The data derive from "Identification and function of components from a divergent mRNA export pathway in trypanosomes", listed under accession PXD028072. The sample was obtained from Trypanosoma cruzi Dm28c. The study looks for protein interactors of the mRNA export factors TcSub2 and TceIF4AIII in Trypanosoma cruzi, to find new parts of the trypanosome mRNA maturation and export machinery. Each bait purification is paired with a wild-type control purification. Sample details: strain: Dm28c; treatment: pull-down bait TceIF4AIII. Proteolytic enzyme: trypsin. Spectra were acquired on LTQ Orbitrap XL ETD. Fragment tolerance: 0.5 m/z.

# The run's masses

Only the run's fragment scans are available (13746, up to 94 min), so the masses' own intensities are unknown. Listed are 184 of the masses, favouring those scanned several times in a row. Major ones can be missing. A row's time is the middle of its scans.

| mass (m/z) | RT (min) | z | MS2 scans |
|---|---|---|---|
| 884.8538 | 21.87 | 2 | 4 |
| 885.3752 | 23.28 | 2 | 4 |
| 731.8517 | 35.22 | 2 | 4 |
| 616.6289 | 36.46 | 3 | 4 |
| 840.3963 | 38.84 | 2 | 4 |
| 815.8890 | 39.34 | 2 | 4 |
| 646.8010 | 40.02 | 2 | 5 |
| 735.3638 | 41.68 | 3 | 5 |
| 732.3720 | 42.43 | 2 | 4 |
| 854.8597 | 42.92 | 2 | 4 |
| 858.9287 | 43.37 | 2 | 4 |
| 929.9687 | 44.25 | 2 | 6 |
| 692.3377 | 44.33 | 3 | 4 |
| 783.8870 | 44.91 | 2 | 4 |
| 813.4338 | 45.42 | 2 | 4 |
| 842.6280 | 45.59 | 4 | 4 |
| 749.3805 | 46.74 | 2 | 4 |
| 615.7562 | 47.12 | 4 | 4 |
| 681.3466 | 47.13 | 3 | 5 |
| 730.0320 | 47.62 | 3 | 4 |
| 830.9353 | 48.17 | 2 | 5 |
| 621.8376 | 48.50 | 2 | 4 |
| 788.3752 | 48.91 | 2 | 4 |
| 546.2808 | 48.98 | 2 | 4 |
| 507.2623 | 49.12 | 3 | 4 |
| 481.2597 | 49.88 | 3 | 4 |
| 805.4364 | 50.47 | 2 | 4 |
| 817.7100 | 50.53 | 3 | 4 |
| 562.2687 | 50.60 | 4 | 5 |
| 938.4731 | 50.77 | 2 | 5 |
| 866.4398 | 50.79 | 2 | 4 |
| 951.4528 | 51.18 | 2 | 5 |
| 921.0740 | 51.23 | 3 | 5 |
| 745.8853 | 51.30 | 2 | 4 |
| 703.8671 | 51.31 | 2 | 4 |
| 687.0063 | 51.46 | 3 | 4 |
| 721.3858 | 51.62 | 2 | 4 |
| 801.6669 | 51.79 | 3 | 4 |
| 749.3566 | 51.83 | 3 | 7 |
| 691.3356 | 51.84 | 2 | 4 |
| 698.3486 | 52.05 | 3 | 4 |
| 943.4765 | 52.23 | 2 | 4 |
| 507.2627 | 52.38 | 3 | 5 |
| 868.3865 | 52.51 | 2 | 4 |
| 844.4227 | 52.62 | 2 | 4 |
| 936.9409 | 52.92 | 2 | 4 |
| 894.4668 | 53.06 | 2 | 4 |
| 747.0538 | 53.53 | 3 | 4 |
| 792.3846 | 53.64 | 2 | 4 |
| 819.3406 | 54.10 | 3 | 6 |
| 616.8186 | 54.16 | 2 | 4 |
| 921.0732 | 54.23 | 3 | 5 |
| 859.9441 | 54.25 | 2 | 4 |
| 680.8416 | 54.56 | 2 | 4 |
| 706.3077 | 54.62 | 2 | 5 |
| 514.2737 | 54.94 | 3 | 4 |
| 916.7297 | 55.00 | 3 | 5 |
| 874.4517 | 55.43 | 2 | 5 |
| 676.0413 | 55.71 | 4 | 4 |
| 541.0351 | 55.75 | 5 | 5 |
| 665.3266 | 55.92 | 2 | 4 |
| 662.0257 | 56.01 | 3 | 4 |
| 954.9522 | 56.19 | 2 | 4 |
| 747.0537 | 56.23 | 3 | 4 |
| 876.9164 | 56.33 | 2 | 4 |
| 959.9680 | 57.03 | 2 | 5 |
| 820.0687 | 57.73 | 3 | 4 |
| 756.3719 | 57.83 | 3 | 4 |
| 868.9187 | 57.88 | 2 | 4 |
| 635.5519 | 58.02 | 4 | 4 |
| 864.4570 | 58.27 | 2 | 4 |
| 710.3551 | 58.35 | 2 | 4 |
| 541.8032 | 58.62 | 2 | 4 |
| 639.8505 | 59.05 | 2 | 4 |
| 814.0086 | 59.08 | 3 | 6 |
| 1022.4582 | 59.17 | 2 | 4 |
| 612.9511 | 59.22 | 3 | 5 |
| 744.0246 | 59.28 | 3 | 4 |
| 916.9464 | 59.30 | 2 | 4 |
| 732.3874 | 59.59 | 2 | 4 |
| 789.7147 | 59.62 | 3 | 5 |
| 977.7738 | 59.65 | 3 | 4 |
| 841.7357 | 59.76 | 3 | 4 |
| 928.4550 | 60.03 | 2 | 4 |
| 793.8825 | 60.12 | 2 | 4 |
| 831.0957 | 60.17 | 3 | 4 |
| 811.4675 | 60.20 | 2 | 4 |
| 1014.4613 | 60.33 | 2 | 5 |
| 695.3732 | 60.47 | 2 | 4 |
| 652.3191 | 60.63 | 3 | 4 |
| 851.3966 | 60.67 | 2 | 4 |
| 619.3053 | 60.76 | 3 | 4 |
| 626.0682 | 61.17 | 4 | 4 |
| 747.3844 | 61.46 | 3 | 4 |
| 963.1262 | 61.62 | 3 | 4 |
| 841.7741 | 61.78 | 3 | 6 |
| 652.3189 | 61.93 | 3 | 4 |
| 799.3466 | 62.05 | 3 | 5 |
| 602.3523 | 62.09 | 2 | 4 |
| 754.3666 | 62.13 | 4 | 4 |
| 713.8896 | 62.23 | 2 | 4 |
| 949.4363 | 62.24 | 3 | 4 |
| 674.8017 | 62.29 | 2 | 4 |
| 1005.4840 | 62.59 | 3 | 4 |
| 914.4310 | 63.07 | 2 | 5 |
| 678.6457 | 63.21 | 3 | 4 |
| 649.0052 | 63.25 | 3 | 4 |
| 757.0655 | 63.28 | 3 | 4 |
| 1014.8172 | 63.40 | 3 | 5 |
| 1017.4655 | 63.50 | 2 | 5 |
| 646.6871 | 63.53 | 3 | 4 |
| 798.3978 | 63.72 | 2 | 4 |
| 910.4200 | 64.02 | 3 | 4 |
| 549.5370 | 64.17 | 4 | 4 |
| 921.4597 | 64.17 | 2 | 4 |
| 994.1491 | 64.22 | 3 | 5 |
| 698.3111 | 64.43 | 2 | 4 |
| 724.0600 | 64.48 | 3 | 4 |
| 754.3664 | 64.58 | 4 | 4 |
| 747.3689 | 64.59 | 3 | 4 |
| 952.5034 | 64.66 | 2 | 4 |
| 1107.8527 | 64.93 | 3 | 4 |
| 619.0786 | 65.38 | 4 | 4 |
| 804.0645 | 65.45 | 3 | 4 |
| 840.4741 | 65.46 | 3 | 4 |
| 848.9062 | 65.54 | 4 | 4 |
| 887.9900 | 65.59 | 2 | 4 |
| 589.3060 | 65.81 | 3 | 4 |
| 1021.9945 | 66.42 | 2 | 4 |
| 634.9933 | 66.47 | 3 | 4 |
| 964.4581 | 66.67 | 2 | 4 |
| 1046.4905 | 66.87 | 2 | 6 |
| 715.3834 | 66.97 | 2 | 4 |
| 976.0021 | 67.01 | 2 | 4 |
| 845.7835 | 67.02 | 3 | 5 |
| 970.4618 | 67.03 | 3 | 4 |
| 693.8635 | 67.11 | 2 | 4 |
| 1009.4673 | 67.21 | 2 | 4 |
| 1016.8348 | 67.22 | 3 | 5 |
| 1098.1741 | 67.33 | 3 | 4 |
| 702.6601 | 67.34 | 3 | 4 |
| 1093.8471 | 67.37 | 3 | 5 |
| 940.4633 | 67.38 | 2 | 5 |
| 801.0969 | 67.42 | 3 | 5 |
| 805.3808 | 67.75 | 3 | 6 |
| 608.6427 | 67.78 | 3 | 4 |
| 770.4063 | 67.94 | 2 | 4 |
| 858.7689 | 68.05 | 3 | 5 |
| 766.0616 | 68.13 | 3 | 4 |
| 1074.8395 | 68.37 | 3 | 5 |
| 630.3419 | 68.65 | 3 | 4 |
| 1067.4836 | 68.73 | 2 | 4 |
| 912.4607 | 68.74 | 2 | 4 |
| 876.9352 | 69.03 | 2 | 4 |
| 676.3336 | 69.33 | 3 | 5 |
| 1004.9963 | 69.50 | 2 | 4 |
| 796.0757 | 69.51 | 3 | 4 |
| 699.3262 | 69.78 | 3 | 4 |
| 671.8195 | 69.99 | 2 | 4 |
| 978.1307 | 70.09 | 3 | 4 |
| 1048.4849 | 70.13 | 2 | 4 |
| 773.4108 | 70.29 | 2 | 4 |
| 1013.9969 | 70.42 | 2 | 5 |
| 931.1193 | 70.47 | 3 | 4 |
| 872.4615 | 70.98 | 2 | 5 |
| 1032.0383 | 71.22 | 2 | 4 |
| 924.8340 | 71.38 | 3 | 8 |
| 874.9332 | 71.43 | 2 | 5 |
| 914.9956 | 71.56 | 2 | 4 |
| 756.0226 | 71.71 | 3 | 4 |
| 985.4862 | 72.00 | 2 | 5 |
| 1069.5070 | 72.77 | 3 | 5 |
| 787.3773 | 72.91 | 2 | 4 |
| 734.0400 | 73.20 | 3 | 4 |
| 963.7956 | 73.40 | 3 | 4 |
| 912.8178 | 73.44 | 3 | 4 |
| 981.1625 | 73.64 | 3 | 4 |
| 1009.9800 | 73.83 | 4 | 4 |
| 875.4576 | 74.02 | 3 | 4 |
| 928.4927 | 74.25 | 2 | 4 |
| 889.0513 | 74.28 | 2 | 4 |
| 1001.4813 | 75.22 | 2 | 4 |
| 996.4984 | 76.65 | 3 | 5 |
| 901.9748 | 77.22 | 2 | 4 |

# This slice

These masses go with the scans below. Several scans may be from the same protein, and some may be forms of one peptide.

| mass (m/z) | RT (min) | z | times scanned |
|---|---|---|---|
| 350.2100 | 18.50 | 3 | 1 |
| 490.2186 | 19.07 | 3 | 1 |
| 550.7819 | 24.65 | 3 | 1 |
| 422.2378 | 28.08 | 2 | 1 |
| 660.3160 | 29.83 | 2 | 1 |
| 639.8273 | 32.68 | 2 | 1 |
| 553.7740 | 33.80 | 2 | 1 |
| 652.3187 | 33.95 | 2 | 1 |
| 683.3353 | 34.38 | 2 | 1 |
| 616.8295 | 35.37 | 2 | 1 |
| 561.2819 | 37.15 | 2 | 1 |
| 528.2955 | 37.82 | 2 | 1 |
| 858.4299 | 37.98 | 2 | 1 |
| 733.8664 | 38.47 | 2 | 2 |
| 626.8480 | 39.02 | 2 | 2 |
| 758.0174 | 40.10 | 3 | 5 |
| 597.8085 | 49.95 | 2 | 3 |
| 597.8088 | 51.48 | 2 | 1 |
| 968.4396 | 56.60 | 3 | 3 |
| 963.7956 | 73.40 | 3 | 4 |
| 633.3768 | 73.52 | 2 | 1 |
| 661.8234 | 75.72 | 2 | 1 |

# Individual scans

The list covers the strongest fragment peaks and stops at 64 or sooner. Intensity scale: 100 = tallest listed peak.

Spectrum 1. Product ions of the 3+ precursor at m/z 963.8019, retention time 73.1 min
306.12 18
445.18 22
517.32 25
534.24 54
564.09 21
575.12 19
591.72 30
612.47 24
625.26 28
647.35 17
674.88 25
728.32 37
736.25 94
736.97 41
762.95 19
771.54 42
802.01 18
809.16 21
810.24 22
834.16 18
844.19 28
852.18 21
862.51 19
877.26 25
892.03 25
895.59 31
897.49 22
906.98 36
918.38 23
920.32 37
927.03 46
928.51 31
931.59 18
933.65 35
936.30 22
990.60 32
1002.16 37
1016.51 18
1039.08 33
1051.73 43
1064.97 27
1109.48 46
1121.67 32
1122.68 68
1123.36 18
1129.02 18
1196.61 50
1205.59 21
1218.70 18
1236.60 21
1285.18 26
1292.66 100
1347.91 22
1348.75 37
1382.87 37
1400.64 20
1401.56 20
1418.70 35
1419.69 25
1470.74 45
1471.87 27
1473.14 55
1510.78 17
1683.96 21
Top candidate: unknown

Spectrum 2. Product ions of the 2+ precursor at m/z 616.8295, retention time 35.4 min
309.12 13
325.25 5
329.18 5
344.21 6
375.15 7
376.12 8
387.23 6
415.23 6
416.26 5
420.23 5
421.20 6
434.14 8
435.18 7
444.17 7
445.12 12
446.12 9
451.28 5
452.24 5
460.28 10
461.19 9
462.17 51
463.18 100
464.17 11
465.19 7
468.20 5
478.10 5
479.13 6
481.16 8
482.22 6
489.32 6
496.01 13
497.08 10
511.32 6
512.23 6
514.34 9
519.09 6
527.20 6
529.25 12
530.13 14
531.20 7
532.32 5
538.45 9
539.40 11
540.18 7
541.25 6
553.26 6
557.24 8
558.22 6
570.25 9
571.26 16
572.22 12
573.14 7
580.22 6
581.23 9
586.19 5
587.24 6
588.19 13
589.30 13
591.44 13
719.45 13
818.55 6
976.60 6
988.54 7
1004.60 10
Top candidate: VEDAVQPIYAK [fairly confident]
Protein: Nucleoporin NSP1-like C-terminal domain-containing protein (TCDM_10094, V5BCW4)
Annotated peaks:
- 591.44: y5
- 719.45: y6
- 818.55: y7
- 1004.60: y9
- 344.21: b3
- 415.23: b4
- 514.34: b5
- 387.23: a4

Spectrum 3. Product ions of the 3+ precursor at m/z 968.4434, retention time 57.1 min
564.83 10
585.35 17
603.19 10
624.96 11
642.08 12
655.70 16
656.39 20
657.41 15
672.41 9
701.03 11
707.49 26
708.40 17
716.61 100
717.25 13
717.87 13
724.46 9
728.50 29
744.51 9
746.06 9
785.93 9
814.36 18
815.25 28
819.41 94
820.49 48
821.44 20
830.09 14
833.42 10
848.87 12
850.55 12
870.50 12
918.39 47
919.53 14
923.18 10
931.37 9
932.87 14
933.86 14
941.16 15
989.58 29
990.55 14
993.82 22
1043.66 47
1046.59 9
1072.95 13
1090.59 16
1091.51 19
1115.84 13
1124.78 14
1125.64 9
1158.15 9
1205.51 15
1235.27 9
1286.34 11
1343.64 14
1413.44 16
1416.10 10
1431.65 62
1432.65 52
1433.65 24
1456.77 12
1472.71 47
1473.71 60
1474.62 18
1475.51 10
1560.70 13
Top candidate: none found

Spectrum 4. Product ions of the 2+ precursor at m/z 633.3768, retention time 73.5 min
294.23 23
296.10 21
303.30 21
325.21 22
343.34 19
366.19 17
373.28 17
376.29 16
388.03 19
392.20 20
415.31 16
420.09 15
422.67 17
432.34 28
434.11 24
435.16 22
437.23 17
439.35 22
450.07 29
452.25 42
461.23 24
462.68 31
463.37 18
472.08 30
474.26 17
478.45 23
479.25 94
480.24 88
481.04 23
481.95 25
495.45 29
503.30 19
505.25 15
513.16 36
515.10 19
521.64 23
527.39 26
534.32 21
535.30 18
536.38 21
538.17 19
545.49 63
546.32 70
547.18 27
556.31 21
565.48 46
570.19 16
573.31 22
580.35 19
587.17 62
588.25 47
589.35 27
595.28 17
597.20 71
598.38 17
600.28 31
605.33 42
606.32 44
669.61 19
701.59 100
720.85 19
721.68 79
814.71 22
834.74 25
Top candidate: [-17.0265]-QLVQLGVLEGVK [confident]
Protein: Putative amidohydrolase (C3747_102g37, A0A2V2WFF0)
Annotated peaks:
- 303.30: y3
- 432.34: y4
- 545.49: y5
- 701.59: y7
- 814.71: y8
- 472.08: y9++
- 521.64: y10++
- 452.25: b4
- 565.48: b5
- 721.68: b7
- 834.74: b8
- 415.31: y4-NH3

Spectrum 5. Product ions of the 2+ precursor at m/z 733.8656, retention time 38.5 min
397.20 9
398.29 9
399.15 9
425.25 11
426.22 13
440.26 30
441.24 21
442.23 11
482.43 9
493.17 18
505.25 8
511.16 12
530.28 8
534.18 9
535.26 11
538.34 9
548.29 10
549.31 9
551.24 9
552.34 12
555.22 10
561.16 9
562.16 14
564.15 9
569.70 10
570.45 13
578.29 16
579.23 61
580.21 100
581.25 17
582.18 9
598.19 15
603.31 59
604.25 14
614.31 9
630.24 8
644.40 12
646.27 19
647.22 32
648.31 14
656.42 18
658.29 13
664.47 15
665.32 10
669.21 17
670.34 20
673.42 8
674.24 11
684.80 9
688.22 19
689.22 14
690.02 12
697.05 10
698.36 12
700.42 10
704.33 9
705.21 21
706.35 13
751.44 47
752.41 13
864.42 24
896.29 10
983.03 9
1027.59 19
Top candidate: [-17.0265]-QTVQYISPHDAPK [tentative]
Protein: RNA cytidine acetyltransferase (TCDM_05153, V5BJF5), if the peptide is right
Annotated peaks:
- 664.47: y6
- 751.44: y7
- 864.42: y8
- 1027.59: y9
- 440.26: b4
- 603.31: b5
- 698.36: b6-H2O
- 604.25: b5 isotope
- 752.41: y7 isotope

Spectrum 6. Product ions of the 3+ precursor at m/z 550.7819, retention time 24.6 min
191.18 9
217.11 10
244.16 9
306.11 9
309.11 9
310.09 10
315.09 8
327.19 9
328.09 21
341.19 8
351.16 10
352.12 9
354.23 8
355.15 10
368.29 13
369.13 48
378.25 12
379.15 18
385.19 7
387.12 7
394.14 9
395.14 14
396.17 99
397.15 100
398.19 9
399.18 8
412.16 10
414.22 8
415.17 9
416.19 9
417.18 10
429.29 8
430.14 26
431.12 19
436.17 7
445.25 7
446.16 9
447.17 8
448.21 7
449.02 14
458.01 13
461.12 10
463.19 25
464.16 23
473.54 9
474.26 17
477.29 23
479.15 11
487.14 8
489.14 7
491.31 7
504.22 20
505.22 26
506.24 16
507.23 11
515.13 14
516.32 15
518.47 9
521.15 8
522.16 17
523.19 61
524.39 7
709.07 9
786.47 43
Top candidate: no confident match

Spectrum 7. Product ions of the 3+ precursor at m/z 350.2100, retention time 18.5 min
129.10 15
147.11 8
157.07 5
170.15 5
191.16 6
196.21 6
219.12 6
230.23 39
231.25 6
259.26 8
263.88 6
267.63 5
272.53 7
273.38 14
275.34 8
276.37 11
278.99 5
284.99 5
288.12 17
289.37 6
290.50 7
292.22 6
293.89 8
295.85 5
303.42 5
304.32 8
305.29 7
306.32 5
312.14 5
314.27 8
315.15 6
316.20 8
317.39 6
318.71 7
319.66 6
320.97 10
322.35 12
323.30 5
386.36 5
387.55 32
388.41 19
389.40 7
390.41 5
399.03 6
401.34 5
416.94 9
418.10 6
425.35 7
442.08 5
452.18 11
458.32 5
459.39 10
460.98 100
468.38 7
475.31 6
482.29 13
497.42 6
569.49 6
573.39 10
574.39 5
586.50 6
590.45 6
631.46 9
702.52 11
Top candidate: KFAAGDAIKK [confident]
Protein: Uncharacterized protein (TCDM_00495, V5BBT3)
Annotated peaks:
- 147.11: y1
- 275.34: y2
- 388.41: y3
- 459.39: y4
- 230.23: y4++
- 288.12: y5++
- 631.46: y6
- 702.52: y7
- 387.55: y8++
- 460.98: y9++
- 276.37: b2
- 475.31: b5
- 590.45: b6
- 259.26: b2-NH3
- 401.34: b4-NH3
- 573.39: b6-NH3
- 322.35: b7-H2O++
- 452.18: b9++ or y9-H2O++
- 389.40: y3 isotope

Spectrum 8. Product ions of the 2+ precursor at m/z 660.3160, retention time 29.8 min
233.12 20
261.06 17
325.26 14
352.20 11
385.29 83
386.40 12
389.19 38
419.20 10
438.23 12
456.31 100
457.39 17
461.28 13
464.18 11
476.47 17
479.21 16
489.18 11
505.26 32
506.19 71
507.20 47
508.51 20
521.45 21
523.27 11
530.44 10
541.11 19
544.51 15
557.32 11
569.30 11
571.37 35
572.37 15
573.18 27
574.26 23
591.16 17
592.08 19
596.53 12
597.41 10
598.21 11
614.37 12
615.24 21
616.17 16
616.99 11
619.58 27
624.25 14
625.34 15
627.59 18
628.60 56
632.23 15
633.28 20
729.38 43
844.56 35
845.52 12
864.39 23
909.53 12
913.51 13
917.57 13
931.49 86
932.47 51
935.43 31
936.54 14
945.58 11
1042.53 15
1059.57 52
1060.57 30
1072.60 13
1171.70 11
Top candidate: M[+15.9949]LQSDSADAPLR [confident]
Protein: Uncharacterized protein (TCDM_00495, V5BBT3)
Annotated peaks:
- 385.29: y3
- 456.31: y4
- 571.37: y5
- 729.38: y7
- 844.56: y8
- 931.49: y9
- 1059.57: y10
- 530.44: y10++
- 261.06: b2
- 389.19: b3
- 591.16: b5
- 864.39: b8
- 935.43: b9
- 438.23: y4-H2O
- 625.34: y6-NH3
- 913.51: y9-H2O
- 1042.53: y10-NH3
- 573.18: b5-H2O
- 233.12: a2
- 386.40: y3 isotope
- 457.39: y4 isotope
- 572.37: y5 isotope
- 845.52: y8 isotope
- 932.47: y9 isotope
- 936.54: b9 isotope
- 1060.57: y10 isotope

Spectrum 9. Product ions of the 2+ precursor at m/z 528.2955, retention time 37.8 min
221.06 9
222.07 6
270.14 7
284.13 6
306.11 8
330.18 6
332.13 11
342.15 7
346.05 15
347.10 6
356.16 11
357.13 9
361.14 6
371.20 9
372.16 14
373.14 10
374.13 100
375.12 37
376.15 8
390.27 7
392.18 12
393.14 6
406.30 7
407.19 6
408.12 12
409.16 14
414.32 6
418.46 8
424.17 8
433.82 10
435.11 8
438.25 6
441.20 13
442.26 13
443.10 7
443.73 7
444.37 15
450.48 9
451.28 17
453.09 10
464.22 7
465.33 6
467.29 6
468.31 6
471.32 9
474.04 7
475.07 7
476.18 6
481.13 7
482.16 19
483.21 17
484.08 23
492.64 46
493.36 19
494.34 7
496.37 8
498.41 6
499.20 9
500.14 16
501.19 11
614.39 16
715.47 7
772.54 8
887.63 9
Top candidate: APDGTVAGLVR [confident]
Protein: Carboxypeptidase (TCDM_09013, V5B6G6)
Annotated peaks:
- 444.37: y4
- 614.39: y6
- 715.47: y7
- 772.54: y8
- 887.63: y9
- 492.64: y10++
- 284.13: b3
- 498.41: y5-NH3
- 424.17: b5-H2O

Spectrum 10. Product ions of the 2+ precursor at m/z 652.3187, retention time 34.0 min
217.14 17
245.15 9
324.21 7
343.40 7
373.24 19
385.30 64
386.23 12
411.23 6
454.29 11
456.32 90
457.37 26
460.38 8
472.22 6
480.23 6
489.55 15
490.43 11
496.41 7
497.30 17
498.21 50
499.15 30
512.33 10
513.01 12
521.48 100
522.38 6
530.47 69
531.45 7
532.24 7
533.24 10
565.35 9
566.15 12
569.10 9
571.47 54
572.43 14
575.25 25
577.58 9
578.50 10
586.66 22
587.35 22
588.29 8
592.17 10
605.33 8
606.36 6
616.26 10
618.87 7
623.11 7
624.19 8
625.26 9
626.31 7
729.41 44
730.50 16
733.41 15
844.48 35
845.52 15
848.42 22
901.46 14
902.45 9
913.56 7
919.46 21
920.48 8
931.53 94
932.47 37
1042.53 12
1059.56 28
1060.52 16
Against scan 8, this peptide measures about 15.99 Da lighter. Shared peaks include scan 8's y3, y4, y5, y7, y8, y9, y10 and y10++. Moved by the same mass: that scan's b2 to 245.15, b3 to 373.24, b5 to 575.25, b8 to 848.42, b9 to 919.46.
Top candidate: MLQSDSADAPLR [confident]
Protein: Uncharacterized protein (TCDM_00495, V5BBT3)
Annotated peaks:
- 385.30: y3
- 456.32: y4
- 571.47: y5
- 729.41: y7
- 844.48: y8
- 931.53: y9
- 1059.56: y10
- 530.47: y10++
- 245.15: b2
- 373.24: b3
- 460.38: b4
- 575.25: b5
- 733.41: b7
- 848.42: b8
- 919.46: b9
- 913.56: y9-H2O
- 1042.53: y10-NH3
- 521.48: y10-H2O++
- 901.46: b9-H2O
- 217.14: a2
- 386.23: y3 isotope
- 457.37: y4 isotope
- 572.43: y5 isotope
- 730.50: y7 isotope
- 845.52: y8 isotope
- 920.48: b9 isotope
- 932.47: y9 isotope
- 1060.52: y10 isotope

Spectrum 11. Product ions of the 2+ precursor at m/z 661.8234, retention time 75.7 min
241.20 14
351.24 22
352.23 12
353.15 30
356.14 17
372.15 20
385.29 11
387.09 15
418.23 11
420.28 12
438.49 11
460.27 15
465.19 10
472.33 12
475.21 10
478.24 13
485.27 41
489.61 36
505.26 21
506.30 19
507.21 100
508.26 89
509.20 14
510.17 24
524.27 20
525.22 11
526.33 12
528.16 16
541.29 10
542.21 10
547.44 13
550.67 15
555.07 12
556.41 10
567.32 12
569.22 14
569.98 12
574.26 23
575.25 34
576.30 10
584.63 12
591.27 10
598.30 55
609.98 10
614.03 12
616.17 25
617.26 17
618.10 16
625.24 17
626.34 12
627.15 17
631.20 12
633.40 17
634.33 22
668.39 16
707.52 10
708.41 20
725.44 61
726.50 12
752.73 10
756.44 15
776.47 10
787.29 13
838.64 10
Top candidate: [+42.0106]-AEELLGTFNMR [confident]
Protein: Uncharacterized protein (TCDM_07643, V5B9J8)
Annotated peaks:
- 420.28: y3
- 567.32: y4
- 668.39: y5
- 725.44: y6
- 838.64: y7
- 372.15: b3
- 485.27: b4
- 598.30: b5
- 756.44: b7
- 726.50: y6 isotope

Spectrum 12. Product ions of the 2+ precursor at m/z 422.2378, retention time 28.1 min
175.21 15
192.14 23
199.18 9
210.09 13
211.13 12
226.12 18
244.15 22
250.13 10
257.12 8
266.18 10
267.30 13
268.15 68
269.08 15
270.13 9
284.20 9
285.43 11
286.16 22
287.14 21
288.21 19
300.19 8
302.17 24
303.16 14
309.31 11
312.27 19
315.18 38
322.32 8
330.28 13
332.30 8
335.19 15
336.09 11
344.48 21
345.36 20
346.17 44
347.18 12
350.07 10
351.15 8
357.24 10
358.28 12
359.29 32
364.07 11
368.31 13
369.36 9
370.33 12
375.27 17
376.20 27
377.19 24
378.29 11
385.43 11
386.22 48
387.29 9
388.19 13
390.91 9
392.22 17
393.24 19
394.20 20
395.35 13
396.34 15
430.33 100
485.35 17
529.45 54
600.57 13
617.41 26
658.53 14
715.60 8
Top candidate: AGDAVAALR [confident]
Protein: Plasma membrane ATPase (TCDM_05654, V5BDL7)
Annotated peaks:
- 175.21: y1
- 288.21: y2
- 359.29: y3
- 430.33: y4
- 529.45: y5
- 244.15: b3
- 315.18: b4
- 485.35: b6
- 226.12: b3-H2O

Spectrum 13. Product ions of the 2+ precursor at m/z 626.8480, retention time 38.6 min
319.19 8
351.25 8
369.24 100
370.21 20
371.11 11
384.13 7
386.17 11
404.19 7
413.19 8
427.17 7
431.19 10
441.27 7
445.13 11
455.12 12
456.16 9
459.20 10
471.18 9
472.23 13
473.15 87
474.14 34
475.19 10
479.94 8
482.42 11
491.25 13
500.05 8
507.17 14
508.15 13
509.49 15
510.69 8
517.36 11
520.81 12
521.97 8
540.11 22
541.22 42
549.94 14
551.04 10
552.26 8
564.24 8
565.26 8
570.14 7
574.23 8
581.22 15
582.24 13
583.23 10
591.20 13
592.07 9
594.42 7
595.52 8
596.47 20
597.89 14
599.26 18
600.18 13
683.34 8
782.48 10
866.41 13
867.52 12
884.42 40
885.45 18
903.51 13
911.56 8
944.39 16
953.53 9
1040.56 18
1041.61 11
Top candidate: IVEESVNLPPR [confident]
Protein: Uncharacterized protein (TCDM_00495, V5BBT3)
Annotated peaks:
- 369.24: y3
- 482.42: y4
- 596.47: y5
- 782.48: y7
- 911.56: y8
- 1040.56: y9
- 520.81: y9++
- 471.18: b4
- 884.42: b8
- 351.25: y3-H2O
- 866.41: b8-H2O
- 370.21: y3 isotope
- 885.45: b8 isotope
- 1041.61: y9 isotope

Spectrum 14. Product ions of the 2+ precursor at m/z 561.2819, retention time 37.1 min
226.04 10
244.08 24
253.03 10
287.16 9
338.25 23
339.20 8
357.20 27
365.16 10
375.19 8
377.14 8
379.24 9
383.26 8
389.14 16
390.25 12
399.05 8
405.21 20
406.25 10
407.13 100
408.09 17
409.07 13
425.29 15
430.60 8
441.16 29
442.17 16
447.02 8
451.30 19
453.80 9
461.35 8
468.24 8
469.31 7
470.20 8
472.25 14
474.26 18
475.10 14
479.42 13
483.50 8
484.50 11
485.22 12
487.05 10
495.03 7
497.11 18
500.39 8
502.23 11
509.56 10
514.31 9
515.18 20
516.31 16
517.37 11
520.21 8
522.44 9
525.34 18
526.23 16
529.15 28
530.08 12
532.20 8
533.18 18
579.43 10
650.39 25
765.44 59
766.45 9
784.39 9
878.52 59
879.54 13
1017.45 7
Top candidate: NELDAQIYR [confident]
Protein: Uncharacterized protein (C3747_1g233, A0A2V2XNI4)
Annotated peaks:
- 338.25: y2
- 451.30: y3
- 579.43: y4
- 650.39: y5
- 765.44: y6
- 383.26: y6++
- 878.52: y7
- 244.08: b2
- 357.20: b3
- 472.25: b4
- 784.39: b7
- 226.04: b2-H2O
- 525.34: b5-H2O
- 879.54: y7 isotope

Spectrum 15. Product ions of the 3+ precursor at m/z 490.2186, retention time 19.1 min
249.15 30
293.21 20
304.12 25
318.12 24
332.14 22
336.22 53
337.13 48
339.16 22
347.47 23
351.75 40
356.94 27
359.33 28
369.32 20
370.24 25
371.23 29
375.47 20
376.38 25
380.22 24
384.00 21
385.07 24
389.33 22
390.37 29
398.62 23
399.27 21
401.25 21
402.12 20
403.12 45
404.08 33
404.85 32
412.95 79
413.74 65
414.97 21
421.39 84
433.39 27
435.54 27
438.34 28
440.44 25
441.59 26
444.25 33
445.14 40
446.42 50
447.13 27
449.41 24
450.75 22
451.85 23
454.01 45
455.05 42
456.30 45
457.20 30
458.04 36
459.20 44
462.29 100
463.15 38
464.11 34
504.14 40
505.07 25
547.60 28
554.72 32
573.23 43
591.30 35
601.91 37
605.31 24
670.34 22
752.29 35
Top candidate: unassigned

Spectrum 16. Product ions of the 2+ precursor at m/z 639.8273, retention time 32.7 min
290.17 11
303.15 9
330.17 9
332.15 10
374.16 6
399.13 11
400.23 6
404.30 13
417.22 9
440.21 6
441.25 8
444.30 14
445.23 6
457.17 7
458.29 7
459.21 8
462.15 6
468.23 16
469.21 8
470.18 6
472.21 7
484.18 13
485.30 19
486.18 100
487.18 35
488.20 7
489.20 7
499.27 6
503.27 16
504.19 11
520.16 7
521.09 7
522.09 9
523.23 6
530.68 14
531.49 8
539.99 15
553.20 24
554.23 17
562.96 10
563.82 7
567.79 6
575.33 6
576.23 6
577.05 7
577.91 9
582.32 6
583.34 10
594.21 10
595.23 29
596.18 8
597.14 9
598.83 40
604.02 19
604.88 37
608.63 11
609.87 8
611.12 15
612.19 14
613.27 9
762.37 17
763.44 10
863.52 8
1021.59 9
Top candidate: SLNTTC[+57.0215]VVTAGR [confident]
Protein: RNA cytidine acetyltransferase (TCDM_05153, V5BJF5)
Annotated peaks:
- 303.15: y3
- 404.30: y4
- 503.27: y5
- 762.37: y7
- 863.52: y8
- 539.99: y10++
- 485.30: y5-H2O
- 486.18: y5-NH3
- 399.13: b4-NH3
- 499.27: b5-H2O
- 487.18: y5-NH3 isotope
- 763.44: y7 isotope

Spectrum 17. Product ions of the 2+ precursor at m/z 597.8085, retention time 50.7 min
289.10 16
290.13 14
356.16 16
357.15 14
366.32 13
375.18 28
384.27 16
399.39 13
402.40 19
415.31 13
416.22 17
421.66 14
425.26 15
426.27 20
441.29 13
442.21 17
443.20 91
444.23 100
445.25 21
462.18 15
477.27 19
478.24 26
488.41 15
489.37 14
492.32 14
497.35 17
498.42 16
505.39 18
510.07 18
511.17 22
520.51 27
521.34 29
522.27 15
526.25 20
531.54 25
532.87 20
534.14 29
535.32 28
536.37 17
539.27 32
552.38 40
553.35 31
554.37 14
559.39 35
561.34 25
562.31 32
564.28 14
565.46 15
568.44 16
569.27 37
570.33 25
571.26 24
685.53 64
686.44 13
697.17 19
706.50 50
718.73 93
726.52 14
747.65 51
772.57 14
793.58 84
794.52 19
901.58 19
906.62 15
Top candidate: GGSSLSFADVVR [confident]
Protein: Uncharacterized protein (TCDM_00495, V5BBT3)
Annotated peaks:
- 488.41: y4
- 559.39: y5
- 706.50: y6
- 793.58: y7
- 906.62: y8
- 569.27: y11++
- 289.10: b4
- 402.40: b5
- 384.27: b5-H2O
- 794.52: y7 isotope

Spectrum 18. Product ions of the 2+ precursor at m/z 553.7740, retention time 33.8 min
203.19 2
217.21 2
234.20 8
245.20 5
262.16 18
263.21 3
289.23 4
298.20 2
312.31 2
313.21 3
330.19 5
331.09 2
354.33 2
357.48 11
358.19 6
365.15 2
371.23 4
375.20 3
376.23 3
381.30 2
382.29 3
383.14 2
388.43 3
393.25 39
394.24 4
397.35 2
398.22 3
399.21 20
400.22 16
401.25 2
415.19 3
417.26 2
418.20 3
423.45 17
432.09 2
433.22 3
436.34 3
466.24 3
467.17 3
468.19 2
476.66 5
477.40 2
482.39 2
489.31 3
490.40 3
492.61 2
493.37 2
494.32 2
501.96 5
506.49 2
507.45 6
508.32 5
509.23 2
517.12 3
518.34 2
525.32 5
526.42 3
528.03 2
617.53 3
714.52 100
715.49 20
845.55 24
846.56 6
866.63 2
Top candidate: NFMPQTVNR [confident]
Protein: Uncharacterized protein (TCDM_00495, V5BBT3)
Annotated peaks:
- 289.23: y2
- 388.43: y3
- 489.31: y4
- 714.52: y6
- 845.55: y7
- 423.45: y7++
- 262.16: b2
- 393.25: b3
- 371.23: y3-NH3
- 375.20: b3-H2O
- 234.20: a2
- 365.15: a3
- 394.24: b3 isotope
- 715.49: y6 isotope
- 846.56: y7 isotope

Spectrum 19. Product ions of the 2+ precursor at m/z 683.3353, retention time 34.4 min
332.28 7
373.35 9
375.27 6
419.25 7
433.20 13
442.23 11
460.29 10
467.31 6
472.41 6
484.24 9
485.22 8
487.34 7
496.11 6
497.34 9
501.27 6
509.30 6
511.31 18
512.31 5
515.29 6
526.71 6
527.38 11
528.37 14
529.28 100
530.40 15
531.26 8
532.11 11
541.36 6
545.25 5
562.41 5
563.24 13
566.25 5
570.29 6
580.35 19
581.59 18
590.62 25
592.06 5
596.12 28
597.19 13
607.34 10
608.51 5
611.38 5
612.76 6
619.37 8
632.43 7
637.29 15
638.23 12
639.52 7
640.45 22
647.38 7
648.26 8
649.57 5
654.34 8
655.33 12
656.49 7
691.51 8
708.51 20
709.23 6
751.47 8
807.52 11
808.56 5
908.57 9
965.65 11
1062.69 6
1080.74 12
Top candidate: GEVDGTVQFTGQK [confident]
Protein: Plasma membrane ATPase (TCDM_05654, V5BDL7)
Annotated peaks:
- 332.28: y3
- 433.20: y4
- 580.35: y5
- 708.51: y6
- 807.52: y7
- 908.57: y8
- 965.65: y9
- 1080.74: y10
- 590.62: y11++
- 562.41: y5-H2O
- 691.51: y6-NH3
- 1062.69: y10-H2O
- 541.36: b6-H2O
- 640.45: b7-H2O
- 373.35: a4
- 808.56: y7 isotope

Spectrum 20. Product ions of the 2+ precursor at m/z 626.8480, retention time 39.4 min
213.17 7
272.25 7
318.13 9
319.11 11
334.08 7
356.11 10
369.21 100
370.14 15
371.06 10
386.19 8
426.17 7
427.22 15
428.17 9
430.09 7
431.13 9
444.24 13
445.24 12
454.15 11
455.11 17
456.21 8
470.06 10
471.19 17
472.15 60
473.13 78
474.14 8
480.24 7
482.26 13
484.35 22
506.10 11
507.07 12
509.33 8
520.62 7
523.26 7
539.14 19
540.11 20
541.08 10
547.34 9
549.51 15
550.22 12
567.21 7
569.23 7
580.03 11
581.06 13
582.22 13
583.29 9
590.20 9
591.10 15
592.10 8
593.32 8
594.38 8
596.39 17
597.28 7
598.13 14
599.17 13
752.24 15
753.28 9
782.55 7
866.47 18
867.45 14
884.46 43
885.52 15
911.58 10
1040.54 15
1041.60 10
The same precursor as scan 13. Shared peaks include scan 13's b8, y3, y4, y5, y7, y8, y9 and y9++.
Top candidate: IVEESVNLPPR [confident]
Protein: Uncharacterized protein (TCDM_00495, V5BBT3)
Annotated peaks:
- 272.25: y2
- 369.21: y3
- 482.26: y4
- 596.39: y5
- 782.55: y7
- 911.58: y8
- 1040.54: y9
- 520.62: y9++
- 213.17: b2
- 471.19: b4
- 884.46: b8
- 866.47: b8-H2O
- 370.14: y3 isotope
- 597.28: y5 isotope
- 885.52: b8 isotope
- 1041.60: y9 isotope

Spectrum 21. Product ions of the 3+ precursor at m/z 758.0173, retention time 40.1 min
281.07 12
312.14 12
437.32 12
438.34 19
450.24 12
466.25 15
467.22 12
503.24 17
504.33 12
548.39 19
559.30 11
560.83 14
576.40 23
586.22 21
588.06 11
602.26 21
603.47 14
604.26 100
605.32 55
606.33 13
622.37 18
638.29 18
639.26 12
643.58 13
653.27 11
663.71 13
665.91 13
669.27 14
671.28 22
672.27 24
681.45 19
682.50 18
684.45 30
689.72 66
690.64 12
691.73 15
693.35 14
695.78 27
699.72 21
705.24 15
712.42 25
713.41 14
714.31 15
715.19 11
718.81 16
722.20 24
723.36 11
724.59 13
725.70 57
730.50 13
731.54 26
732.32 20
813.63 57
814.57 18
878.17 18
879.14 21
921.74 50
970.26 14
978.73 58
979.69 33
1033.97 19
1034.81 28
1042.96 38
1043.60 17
Top candidate: not identified

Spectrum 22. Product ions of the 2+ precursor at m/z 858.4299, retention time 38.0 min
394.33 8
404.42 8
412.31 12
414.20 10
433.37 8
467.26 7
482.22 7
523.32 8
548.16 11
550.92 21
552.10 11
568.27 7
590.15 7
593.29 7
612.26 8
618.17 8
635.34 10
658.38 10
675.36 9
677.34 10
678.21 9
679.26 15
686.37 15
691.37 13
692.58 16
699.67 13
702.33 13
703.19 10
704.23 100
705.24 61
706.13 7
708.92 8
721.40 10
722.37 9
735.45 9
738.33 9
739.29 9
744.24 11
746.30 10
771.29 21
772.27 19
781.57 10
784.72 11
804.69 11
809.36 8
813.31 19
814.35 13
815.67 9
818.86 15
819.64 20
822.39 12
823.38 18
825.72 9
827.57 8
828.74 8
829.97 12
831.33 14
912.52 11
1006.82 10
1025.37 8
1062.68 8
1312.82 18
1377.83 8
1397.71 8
Top candidate: [+42.0106]-STAPVREELTGETQR [fairly confident]
Protein: Uncharacterized protein (TCDM_07206, V5BJN0)
Annotated peaks:
- 404.42: y3
- 590.15: y5
- 691.37: y6
- 804.69: y7
- 467.26: y8++
- 1062.68: y9
- 912.52: b8
- 1025.37: b9
- 1312.82: b12
- 1397.71: y12-NH3

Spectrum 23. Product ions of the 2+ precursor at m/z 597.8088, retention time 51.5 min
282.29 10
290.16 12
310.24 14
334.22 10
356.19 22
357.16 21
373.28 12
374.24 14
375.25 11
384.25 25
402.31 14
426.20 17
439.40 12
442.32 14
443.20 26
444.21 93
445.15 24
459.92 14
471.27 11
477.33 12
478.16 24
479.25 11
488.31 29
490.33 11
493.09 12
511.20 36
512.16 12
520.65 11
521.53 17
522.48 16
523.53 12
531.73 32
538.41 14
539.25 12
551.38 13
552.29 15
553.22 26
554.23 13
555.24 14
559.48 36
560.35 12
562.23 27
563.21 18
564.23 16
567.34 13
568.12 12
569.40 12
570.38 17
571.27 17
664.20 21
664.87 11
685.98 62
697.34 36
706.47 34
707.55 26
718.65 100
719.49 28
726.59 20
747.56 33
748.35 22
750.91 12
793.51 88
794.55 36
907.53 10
Same precursor as scan 17. Shared peaks include scan 17's b5, y4, y5, y6, y7 and y11++.
Top candidate: GGSSLSFADVVR [confident]
Protein: Uncharacterized protein (TCDM_00495, V5BBT3)
Annotated peaks:
- 373.28: y3
- 488.31: y4
- 559.48: y5
- 706.47: y6
- 793.51: y7
- 569.40: y11++
- 402.31: b5
- 384.25: b5-H2O
- 471.27: b6-H2O
- 374.24: a5
- 560.35: y5 isotope
- 794.55: y7 isotope

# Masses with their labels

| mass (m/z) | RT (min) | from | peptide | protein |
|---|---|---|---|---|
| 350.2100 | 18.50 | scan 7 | KFAAGDAIKK | Uncharacterized protein (V5BBT3) |
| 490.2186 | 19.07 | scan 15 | not assigned | - |
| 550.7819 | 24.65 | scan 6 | not assigned | - |
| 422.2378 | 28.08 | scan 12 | AGDAVAALR | Plasma membrane ATPase (V5BDL7) |
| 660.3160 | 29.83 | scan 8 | M[+15.9949]LQSDSADAPLR | Uncharacterized protein (V5BBT3) |
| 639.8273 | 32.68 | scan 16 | SLNTTC[+57.0215]VVTAGR | RNA cytidine acetyltransferase (V5BJF5) |
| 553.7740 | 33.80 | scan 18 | NFMPQTVNR | Uncharacterized protein (V5BBT3) |
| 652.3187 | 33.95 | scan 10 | MLQSDSADAPLR | Uncharacterized protein (V5BBT3) |
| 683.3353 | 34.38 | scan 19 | GEVDGTVQFTGQK | Plasma membrane ATPase (V5BDL7) |
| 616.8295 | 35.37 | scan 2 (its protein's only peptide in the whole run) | VEDAVQPIYAK | Nucleoporin NSP1-like C-terminal domain-containing protein (V5BCW4) (rests on one peptide) |
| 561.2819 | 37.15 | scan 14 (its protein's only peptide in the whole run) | NELDAQIYR | Uncharacterized protein (A0A2V2XNI4) (rests on one peptide) |
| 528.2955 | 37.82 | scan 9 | APDGTVAGLVR | Carboxypeptidase (V5B6G6) |
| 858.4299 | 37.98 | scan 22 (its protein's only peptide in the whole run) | [+42.0106]-STAPVREELTGETQR | Uncharacterized protein (V5BJN0) (rests on one peptide) |
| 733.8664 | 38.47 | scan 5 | [-17.0265]-QTVQYISPHDAPK (only a guess) | RNA cytidine acetyltransferase (V5BJF5), if the peptide is right |
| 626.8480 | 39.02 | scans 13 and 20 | IVEESVNLPPR | Uncharacterized protein (V5BBT3) |
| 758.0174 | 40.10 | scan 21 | not assigned | - |
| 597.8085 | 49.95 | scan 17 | GGSSLSFADVVR | Uncharacterized protein (V5BBT3) |
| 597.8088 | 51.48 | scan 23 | GGSSLSFADVVR | Uncharacterized protein (V5BBT3) |
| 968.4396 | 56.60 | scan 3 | not assigned | - |
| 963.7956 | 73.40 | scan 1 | not assigned | - |
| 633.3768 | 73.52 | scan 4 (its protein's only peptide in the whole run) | [-17.0265]-QLVQLGVLEGVK | Putative amidohydrolase (A0A2V2WFF0) (rests on one peptide) |
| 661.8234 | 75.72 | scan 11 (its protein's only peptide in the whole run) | [+42.0106]-AEELLGTFNMR | Uncharacterized protein (V5B9J8) (rests on one peptide) |

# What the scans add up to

- Scans 7, 8, 10, 13, 17, 18, 20 and 23: 5 peptides of Uncharacterized protein (TCDM_00495, V5BBT3). These scans cover residues 29-38, 76-87, 180-190 and 298-318 of its 337 residues.
- Scans 12 and 19: 2 peptides of Plasma membrane ATPase (TCDM_05654, V5BDL7). These scans cover residues 103-111 and 190-202 of its 898 residues.